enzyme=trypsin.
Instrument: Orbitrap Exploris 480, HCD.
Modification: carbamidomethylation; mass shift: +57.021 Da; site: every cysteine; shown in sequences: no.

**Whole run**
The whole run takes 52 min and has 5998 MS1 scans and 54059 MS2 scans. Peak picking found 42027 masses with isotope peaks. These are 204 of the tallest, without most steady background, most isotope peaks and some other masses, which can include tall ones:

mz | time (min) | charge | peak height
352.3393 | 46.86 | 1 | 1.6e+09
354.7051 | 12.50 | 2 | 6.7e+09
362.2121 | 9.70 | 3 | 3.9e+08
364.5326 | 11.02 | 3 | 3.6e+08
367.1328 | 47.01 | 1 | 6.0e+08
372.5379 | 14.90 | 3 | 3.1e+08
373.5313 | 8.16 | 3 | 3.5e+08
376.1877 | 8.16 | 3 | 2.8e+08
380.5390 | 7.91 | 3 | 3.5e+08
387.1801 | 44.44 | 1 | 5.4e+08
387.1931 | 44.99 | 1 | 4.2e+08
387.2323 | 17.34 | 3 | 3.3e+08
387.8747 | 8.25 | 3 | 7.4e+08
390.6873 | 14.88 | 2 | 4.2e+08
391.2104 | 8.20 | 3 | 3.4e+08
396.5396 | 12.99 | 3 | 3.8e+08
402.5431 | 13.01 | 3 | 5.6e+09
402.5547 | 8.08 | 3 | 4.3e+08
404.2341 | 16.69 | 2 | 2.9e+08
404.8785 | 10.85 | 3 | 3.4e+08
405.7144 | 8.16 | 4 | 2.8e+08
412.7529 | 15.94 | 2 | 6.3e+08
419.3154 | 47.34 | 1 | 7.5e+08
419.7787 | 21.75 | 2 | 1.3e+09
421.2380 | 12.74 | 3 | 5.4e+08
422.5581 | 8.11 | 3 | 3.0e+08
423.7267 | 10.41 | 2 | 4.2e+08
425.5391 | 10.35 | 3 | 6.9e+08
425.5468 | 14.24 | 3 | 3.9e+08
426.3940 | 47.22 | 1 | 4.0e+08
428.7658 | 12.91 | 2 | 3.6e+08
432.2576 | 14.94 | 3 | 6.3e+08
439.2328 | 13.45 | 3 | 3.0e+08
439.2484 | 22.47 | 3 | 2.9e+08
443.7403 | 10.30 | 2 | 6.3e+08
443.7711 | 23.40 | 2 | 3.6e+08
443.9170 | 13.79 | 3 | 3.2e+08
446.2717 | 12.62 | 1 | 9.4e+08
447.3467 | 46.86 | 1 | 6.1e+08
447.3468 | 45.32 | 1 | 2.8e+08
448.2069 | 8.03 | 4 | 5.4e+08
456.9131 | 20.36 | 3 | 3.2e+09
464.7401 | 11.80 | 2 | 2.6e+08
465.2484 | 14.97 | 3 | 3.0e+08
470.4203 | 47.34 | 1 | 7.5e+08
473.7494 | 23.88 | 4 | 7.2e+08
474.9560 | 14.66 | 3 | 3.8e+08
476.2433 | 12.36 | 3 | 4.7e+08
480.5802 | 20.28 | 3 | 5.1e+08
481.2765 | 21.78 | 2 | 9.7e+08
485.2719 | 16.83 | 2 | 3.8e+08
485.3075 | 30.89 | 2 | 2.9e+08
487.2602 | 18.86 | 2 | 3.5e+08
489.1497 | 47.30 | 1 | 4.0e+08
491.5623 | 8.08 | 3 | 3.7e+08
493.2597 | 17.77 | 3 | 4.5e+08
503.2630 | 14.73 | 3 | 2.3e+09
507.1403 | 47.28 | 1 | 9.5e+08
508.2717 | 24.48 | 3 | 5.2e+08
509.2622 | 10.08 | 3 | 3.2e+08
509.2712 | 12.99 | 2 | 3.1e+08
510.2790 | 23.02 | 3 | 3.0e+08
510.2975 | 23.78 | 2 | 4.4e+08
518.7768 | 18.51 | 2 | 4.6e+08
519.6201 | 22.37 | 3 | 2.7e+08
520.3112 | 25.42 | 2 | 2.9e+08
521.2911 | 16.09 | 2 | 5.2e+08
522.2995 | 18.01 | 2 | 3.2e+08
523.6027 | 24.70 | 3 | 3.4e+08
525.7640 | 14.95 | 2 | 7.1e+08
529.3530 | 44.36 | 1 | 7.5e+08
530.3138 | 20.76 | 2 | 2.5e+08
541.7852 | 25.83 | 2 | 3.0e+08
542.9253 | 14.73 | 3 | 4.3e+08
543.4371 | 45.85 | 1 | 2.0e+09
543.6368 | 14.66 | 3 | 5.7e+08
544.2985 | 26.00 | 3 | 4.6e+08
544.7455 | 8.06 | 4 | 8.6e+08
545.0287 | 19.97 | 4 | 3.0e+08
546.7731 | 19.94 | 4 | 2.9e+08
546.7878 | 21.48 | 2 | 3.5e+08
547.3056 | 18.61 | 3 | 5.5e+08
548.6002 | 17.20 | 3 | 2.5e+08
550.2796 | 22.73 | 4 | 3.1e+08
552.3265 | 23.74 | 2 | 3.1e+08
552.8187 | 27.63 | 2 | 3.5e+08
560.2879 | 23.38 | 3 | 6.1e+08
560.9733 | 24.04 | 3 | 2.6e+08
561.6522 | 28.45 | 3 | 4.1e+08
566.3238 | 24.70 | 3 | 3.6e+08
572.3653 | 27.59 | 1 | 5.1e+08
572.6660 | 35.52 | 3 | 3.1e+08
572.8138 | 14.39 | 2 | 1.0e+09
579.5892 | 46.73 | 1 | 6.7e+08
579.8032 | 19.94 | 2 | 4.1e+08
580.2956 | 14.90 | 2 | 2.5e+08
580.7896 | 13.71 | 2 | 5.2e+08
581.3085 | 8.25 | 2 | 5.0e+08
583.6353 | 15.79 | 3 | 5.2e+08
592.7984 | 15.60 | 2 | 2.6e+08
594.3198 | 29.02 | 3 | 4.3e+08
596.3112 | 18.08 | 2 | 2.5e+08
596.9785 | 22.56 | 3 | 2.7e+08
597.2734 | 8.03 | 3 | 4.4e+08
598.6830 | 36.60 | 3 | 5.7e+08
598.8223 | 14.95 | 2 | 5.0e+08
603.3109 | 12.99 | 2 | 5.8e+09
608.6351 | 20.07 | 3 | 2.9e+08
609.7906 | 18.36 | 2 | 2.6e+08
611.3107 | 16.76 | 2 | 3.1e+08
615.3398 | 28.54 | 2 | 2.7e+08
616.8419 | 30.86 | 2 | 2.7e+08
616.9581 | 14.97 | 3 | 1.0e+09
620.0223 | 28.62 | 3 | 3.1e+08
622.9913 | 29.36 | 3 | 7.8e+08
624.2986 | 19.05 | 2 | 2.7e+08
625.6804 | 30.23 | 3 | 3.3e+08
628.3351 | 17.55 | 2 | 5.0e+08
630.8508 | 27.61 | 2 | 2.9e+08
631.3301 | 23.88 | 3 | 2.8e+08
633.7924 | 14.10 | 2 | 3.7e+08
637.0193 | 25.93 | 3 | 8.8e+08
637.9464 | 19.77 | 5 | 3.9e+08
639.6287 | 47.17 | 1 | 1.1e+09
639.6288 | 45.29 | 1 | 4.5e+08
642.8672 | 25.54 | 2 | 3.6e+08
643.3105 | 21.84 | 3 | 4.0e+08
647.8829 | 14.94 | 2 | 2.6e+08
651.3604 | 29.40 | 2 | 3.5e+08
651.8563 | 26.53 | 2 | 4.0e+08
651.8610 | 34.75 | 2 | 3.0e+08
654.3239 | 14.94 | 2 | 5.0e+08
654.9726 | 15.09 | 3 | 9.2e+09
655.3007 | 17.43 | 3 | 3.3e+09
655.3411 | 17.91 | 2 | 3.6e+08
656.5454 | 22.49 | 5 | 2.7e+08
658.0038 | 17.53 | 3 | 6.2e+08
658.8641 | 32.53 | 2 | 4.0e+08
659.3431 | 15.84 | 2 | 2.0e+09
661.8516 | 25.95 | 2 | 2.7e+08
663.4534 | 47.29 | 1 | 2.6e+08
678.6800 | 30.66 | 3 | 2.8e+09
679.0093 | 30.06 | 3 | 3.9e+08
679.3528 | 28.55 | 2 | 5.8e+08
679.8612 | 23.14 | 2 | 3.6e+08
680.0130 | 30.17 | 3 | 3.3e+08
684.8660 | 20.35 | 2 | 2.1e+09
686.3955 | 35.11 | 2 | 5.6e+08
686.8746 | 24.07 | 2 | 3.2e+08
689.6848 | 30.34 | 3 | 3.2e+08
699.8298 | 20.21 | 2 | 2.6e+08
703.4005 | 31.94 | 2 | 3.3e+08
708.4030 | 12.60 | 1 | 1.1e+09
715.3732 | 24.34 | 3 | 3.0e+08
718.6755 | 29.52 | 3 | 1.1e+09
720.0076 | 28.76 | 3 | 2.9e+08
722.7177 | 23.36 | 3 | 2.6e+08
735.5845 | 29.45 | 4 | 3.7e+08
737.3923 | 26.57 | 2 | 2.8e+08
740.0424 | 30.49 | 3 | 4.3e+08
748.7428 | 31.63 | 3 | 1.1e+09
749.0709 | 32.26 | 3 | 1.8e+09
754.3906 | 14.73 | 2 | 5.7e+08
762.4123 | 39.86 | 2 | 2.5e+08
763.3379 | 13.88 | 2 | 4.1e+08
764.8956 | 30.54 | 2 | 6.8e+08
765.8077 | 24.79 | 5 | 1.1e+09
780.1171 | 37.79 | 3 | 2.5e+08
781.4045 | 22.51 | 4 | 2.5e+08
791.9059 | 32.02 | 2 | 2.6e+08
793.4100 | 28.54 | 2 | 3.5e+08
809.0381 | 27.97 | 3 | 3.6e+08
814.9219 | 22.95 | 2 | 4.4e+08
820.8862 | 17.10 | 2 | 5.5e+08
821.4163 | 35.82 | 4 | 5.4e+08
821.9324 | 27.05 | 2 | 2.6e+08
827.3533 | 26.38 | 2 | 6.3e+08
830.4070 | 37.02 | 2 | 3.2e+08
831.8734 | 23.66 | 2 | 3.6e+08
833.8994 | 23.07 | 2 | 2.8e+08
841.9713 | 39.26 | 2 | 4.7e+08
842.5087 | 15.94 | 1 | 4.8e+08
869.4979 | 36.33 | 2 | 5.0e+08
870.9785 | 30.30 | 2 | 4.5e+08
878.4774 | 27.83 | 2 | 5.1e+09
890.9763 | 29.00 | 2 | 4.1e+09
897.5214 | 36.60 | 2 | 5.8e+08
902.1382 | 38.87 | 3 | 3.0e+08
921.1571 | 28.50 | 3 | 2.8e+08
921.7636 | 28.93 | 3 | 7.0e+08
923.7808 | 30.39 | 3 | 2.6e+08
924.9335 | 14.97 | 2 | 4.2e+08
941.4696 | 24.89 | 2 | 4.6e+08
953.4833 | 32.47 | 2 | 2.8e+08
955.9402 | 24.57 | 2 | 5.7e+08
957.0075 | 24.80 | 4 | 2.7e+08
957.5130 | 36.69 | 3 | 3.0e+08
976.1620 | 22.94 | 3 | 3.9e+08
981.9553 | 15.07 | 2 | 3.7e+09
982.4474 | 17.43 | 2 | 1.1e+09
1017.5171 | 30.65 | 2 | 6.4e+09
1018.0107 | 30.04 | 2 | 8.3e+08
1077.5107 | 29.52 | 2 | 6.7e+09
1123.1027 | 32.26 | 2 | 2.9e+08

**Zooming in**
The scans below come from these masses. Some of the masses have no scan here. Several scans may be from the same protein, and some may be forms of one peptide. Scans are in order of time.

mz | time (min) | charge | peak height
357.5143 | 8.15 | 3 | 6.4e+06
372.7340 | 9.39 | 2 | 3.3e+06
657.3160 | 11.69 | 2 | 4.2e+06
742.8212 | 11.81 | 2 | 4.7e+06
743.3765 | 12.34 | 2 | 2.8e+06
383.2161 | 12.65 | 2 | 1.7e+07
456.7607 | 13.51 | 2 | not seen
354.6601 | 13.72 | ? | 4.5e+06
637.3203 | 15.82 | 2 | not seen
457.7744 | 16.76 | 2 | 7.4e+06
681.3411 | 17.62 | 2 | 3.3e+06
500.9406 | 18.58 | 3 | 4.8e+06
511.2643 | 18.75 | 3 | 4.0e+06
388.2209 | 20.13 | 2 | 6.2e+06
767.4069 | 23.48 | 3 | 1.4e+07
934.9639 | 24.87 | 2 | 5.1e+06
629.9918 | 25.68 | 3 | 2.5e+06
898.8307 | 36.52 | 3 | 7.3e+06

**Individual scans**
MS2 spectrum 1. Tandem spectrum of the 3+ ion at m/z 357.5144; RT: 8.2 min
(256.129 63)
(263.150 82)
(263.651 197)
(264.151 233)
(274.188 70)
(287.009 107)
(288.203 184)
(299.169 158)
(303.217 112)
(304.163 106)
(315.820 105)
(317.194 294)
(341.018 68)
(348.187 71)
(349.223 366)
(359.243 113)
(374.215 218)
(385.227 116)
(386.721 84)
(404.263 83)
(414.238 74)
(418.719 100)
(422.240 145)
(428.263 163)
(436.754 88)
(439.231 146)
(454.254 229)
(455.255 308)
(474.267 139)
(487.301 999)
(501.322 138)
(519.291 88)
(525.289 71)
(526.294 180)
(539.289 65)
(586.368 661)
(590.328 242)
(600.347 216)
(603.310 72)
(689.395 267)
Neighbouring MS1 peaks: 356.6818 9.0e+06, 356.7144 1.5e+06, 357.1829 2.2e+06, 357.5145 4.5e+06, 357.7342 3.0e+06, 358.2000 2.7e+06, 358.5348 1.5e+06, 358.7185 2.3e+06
Fragment matches: 303.217 (y2+), 404.263 (y3+), 519.291 (y4+), 590.328 (y5+), 689.395 (y6+), 418.719 (y7++), 386.721 (y7-CH4SO++)
Peptide call: YAM(+15.99)VADTKR (90%)

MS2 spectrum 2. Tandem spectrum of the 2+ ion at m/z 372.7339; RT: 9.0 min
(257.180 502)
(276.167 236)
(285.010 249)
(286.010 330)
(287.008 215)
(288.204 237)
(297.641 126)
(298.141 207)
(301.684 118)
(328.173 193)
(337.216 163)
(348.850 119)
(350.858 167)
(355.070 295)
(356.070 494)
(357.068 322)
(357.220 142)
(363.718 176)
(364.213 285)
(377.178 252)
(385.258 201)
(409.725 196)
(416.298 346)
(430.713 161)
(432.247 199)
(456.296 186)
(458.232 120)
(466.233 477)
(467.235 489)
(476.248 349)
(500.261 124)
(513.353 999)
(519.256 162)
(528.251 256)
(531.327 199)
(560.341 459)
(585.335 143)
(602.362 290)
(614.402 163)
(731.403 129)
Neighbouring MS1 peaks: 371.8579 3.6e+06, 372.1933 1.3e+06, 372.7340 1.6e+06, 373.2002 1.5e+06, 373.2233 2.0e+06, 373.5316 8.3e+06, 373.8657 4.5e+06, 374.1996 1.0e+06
Fragment matches: 432.247 (y4+), 560.341 (y5+), 337.216 (y6++)
Peptide call: ALKDAVK (90%)
Probable second peptide in the scan: GKDSEADKLR (3+, m/z 373.53): 288.204 (y2+), 416.298 (y3+), 531.327 (y4+), 602.362 (y5+), 731.403 (y6+)

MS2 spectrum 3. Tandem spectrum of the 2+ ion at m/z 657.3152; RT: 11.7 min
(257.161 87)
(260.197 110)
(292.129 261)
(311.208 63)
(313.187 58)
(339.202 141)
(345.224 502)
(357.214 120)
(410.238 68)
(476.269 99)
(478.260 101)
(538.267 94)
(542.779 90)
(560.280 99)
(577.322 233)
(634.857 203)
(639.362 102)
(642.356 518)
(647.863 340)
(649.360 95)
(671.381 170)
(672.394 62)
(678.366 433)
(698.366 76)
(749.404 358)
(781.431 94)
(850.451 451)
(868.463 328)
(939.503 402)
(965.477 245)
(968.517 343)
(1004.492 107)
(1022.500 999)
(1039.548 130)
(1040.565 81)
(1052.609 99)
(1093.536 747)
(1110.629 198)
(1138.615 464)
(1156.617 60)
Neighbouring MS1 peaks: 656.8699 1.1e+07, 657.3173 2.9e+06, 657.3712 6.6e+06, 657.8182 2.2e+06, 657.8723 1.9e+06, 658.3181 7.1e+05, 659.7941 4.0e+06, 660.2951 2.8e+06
Fragment matches: 260.197 (y2+), 476.269 (y4+), 577.322 (y5+), 678.366 (y6+), 749.404 (y7+), 850.451 (y8+), 965.477 (y9+), 1022.500 (y10+), 1093.536 (y11+), 292.129 (b3+), 1004.492 (y10-H2O+), 538.267 (y11-H2O++)
Peptide call: GYAGDTATTSEIK (99%)

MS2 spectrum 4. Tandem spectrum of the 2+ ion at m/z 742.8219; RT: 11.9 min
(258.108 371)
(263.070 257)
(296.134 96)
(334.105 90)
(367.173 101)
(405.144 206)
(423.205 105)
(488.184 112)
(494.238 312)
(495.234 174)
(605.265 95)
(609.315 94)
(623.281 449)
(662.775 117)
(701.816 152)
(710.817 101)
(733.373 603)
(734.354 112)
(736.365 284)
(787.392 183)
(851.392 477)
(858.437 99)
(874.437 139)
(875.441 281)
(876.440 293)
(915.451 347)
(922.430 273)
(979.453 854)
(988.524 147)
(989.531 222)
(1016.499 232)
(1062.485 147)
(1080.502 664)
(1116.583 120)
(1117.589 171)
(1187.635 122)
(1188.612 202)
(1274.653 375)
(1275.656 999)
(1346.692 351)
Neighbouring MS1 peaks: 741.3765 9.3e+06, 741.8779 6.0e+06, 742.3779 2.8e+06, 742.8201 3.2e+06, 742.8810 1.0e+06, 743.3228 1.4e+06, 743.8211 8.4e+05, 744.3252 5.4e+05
Fragment matches: 423.205 (y3+), 494.238 (y4+), 623.281 (y5+), 736.365 (y6+), 851.392 (y7+), 258.108 (b3+), 605.265 (y5-H2O+), 787.392 (y7-CH4SO+), 662.775 (y12-H2O++), 710.817 (precursor-CH4SO++), 405.144 (int. DMTG)
Peptide call: AADMTGSDIEAM(+15.99)TR (60%); AADM(+15.99)TGSDIEAMTR (30%)
These differ only in where the modification sits.
Probable second peptide in the scan: HASAQIAENAGSVAR (2+, m/z 741.38): 296.134 (b3+), 367.173 (b4+), 495.234 (b5+), 874.437 (y9+)

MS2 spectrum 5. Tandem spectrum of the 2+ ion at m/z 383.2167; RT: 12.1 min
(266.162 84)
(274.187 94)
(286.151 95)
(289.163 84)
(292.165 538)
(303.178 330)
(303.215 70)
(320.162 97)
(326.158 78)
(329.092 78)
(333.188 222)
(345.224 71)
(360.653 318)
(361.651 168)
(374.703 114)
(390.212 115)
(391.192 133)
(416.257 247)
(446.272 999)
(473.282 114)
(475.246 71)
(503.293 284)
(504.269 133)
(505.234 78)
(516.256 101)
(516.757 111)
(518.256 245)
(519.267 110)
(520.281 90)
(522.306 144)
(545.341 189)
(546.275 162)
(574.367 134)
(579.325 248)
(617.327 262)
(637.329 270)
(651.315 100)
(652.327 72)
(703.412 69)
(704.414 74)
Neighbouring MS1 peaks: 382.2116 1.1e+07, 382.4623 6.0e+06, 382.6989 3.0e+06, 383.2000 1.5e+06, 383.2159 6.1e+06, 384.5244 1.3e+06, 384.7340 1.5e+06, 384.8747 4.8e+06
Fragment matches: 446.272 (y4+), 503.293 (y5+), 320.162 (b3+), 292.165 (a3+), 374.703 (precursor-NH3++)
Peptide call: YVGSALR (75%)

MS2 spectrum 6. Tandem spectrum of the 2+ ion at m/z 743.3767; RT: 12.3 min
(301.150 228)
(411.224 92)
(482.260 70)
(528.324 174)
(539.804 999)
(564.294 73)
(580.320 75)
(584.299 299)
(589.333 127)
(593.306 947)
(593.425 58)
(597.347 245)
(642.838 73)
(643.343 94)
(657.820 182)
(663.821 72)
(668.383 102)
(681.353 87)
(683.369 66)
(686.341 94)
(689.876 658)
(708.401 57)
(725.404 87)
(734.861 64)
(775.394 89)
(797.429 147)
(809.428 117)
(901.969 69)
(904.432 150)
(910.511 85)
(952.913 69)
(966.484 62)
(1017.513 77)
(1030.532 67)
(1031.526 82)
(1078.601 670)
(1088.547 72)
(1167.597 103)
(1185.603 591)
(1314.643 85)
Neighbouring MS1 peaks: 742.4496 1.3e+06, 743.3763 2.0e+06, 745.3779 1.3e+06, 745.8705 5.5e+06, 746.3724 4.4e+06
Fragment matches: 775.394 (y6+), 904.432 (y7+), 1017.513 (y8+), 1088.547 (y9+), 1185.603 (y10+), 593.306 (y10++), 642.838 (y11++), 301.150 (b3+), 1167.597 (y10-H2O+), 584.299 (y10-H2O++), 734.861 (precursor-NH3++), 411.224 (int. PALE), 482.260 (int. PALEA), 643.343 (y11++ isotope)
Peptide call: SNVPALEACP(+15.99)QKR (35%)

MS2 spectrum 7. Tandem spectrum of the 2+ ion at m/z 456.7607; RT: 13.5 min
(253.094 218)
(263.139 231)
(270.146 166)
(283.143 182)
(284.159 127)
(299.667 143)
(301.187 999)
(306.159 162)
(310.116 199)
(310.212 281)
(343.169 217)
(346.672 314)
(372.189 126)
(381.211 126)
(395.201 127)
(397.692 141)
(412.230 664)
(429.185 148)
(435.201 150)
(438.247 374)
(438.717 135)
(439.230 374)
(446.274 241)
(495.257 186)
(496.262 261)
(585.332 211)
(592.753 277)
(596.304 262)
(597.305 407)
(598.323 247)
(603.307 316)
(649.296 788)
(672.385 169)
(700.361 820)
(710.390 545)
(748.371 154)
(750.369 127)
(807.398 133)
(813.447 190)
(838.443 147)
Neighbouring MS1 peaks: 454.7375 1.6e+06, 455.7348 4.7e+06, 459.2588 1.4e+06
Fragment matches: 603.307 (y5+), 700.361 (y6+), 813.447 (y7+), 310.212 (b3+)
Peptide call: VLPDAEIR (90%)

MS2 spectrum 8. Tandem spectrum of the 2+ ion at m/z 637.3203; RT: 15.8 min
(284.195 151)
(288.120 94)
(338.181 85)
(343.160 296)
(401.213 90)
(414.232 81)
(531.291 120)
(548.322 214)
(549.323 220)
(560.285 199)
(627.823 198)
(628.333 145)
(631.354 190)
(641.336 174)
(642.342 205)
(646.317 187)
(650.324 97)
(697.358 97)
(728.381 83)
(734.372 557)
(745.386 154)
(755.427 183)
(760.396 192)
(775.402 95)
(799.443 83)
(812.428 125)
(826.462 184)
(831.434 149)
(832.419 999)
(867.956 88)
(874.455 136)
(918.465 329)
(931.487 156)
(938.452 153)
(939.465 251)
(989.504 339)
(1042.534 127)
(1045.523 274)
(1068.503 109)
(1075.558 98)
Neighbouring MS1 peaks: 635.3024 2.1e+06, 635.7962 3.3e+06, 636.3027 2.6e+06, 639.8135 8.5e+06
Fragment matches: 531.291 (y4+), 646.317 (y5+), 745.386 (y6+), 832.419 (y7+), 931.487 (y8+), 1045.523 (y9+), 343.160 (b3+), 628.333 (b6+)
Peptide call: VENVSVDDLQR (99%)

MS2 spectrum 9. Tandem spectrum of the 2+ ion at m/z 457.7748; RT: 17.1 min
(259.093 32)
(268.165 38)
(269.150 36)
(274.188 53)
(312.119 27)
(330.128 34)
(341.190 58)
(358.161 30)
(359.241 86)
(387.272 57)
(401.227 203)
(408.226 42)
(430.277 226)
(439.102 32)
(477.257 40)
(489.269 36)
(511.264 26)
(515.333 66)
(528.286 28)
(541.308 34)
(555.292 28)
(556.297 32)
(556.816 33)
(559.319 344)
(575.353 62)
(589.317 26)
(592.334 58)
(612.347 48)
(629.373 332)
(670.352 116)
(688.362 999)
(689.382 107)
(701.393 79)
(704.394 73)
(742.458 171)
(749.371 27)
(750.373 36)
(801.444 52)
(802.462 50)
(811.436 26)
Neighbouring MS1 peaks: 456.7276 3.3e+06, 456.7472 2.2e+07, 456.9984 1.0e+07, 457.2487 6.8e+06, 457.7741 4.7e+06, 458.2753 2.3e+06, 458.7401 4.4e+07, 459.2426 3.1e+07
Fragment matches: 274.188 (y2+), 387.272 (y3+), 515.333 (y4+), 629.373 (y5+), 742.458 (y6+), 612.347 (y5-NH3+), 268.165 (b3-H2O+)
Peptide call: ATINQLVR (99%)

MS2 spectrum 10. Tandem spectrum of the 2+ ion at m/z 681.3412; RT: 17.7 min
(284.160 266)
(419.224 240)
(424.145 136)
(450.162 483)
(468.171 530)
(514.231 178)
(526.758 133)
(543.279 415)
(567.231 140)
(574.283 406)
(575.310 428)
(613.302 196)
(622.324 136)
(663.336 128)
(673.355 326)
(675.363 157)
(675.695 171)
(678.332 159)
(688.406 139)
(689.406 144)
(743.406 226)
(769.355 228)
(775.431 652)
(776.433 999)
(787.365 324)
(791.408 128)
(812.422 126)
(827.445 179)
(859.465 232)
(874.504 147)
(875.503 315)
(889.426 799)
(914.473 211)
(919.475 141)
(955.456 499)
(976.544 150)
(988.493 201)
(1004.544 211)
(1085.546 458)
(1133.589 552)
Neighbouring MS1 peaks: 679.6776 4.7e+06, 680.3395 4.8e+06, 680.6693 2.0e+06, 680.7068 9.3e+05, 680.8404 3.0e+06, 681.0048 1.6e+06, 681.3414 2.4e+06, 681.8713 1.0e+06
Fragment matches: 678.332 (y6+), 791.408 (y7+), 919.475 (y8+), 574.283 (y5-NH3+)
Peptide call: EALEQLSTDEVK (90%)

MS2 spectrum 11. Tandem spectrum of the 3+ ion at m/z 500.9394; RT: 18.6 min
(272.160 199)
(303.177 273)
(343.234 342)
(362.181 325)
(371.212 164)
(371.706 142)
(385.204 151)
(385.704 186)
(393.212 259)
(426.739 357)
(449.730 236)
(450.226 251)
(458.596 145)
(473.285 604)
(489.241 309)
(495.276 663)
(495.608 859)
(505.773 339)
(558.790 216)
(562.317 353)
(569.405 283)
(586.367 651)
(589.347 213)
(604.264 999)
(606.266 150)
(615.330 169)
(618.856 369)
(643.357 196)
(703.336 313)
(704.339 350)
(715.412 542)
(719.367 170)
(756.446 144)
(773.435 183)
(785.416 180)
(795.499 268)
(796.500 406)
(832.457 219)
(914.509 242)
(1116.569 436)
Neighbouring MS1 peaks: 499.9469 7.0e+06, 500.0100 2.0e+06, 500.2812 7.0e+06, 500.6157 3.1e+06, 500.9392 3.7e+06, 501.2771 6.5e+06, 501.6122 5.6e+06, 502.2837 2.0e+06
Fragment matches: 343.234 (y3+), 643.357 (y5+), 756.446 (y6+), 914.509 (y8+), 1116.569 (y10+), 558.790 (y10++), 615.330 (y11++), 272.160 (b3+)
Peptide call: TVALN(+0.98)SGTLYHPVK (85%)

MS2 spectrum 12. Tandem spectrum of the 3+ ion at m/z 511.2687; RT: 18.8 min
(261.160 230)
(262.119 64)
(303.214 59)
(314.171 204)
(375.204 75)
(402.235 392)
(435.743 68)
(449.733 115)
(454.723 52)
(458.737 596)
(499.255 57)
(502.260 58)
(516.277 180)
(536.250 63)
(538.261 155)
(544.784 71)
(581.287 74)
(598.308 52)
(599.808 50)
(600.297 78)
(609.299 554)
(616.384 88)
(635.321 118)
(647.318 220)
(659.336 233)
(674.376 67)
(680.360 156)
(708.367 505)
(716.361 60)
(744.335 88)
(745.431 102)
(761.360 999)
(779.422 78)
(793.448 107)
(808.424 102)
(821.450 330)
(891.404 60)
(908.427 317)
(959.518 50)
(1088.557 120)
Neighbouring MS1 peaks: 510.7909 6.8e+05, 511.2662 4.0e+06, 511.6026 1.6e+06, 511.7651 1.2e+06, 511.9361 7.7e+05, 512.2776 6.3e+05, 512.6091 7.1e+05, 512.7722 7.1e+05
Fragment matches: 303.214 (y2+), 616.384 (y5+), 959.518 (y8+), 1088.557 (y9+), 544.784 (y9++), 659.336 (y11++), 599.808 (y10-H2O++), 600.297 (y10-NH3++)
Peptide call: TLTQEDIDALEKR (80%)

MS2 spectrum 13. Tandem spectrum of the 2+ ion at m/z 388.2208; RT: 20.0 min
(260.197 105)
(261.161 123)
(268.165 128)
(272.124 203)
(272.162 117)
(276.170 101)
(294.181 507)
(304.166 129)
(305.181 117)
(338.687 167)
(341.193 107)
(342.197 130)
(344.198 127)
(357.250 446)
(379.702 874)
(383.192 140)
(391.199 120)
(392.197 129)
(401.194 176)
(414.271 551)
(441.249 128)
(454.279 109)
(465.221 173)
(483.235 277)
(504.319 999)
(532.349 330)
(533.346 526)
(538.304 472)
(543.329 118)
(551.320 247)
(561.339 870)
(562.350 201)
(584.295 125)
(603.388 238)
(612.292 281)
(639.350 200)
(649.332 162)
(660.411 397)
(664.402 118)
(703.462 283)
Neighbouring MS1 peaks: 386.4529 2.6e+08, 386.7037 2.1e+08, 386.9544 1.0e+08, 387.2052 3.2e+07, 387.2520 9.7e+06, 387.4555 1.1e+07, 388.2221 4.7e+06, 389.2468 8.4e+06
Fragment matches: 260.197 (y2+), 357.250 (y3+), 504.319 (y4+), 603.388 (y5+), 272.124 (b3+), 344.198 (int. VFP)
Peptide call: GDVFPLK (98%)

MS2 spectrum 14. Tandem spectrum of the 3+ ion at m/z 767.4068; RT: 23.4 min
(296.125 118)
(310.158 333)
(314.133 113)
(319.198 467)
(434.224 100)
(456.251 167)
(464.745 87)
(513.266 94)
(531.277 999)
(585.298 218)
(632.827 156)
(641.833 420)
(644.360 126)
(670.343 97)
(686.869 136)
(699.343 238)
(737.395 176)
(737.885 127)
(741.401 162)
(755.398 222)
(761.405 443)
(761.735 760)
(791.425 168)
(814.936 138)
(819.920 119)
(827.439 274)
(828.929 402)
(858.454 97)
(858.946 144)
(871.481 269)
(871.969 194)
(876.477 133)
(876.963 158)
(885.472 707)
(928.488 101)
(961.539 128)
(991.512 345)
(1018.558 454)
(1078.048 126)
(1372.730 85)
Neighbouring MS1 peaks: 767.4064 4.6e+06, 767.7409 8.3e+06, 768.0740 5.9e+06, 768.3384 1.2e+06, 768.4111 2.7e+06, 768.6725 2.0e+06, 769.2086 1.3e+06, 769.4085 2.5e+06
Fragment matches: no assignments
Peptide call: not identified

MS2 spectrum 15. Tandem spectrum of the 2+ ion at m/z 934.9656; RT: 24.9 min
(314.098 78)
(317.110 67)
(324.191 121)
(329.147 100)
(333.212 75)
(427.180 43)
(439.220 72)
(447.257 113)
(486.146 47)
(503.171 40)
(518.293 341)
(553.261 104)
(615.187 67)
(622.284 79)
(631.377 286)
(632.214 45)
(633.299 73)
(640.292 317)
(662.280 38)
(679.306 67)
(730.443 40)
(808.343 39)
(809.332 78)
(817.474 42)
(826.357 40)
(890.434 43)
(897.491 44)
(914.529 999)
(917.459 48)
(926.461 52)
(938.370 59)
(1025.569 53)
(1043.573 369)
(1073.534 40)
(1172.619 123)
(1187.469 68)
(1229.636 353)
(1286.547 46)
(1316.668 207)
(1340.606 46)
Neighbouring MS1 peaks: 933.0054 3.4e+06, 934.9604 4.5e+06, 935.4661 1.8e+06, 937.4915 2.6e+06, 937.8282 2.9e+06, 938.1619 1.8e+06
Fragment matches: 333.212 (y3+), 447.257 (y4+), 518.293 (y5+), 631.377 (y6+), 730.443 (y7+), 817.474 (y8+), 914.529 (y9+), 1043.573 (y10+), 1172.619 (y11+), 1229.636 (y12+), 1316.668 (y13+), 324.191 (b3+), 439.220 (b4+), 553.261 (b5+), 640.292 (b6+), 826.357 (b8+), 1025.569 (y10-H2O+), 622.284 (b6-H2O+), 679.306 (b7-H2O+), 808.343 (b8-H2O+), 809.332 (b8-NH3+), 938.370 (b9-NH3+), 317.110 (int. DNS), 329.147 (int. VDN)
Peptide call: (-17.03)-QIVDNSGEEPSVIANSVK (99%)

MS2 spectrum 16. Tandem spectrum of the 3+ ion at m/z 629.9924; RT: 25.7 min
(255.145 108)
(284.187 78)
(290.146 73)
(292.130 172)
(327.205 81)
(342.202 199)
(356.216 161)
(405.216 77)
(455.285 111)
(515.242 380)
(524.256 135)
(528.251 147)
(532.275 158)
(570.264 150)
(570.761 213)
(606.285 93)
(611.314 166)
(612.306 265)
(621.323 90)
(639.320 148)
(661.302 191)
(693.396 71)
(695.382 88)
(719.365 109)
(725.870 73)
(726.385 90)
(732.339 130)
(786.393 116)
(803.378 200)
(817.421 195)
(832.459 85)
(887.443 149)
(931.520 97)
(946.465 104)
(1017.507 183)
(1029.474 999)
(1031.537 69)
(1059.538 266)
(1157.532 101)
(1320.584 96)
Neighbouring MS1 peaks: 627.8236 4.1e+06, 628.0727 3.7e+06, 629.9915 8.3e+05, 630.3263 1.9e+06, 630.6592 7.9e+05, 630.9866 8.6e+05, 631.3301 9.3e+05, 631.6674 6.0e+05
Fragment matches: 661.302 (y5+), 732.339 (y6+), 803.378 (y7+), 1029.474 (y9+), 515.242 (y9++), 1157.532 (y10+), 1320.584 (y11+), 342.202 (b3+), 455.285 (b4+), 570.264 (y10-H2O++), 570.761 (y10-NH3++), 292.130 (int. YQ), 356.216 (int. LEL)
Peptide call: VLELLYQPEAAGEYHR (99%)

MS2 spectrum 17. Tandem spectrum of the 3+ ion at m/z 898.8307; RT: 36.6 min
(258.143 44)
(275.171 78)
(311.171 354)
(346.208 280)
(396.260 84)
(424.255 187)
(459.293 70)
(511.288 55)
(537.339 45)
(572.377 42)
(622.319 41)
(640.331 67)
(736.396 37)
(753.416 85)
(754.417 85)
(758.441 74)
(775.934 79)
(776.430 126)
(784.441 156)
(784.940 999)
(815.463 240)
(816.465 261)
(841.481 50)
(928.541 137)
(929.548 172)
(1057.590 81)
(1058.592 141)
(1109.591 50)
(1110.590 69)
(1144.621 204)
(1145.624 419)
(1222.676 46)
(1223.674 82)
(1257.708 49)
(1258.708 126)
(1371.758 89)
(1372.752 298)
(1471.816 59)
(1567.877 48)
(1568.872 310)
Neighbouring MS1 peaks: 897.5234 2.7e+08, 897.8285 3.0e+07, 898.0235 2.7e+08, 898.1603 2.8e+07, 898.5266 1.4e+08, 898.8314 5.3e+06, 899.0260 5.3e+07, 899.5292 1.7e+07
Fragment matches: no assignments
Peptide call: unknown

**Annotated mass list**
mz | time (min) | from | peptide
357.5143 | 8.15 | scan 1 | YAM(+15.99)VADTKR
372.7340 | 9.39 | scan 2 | ALKDAVK
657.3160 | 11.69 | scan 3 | GYAGDTATTSEIK
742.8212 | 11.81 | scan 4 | AADMTGSDIEAM(+15.99)TR (site uncertain)
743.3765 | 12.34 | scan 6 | SNVPALEACP(+15.99)QKR (only a guess)
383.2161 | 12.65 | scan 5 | YVGSALR (uncertain)
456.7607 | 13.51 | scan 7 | VLPDAEIR
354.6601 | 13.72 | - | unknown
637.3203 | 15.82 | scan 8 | VENVSVDDLQR
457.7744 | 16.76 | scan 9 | ATINQLVR
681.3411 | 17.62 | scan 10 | EALEQLSTDEVK
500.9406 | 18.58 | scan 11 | TVALN(+0.98)SGTLYHPVK
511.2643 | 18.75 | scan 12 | TLTQEDIDALEKR (uncertain)
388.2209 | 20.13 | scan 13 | GDVFPLK
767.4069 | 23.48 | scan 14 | unknown
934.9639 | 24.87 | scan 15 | (-17.03)-QIVDNSGEEPSVIANSVK
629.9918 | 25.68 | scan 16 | VLELLYQPEAAGEYHR
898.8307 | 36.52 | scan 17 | unknown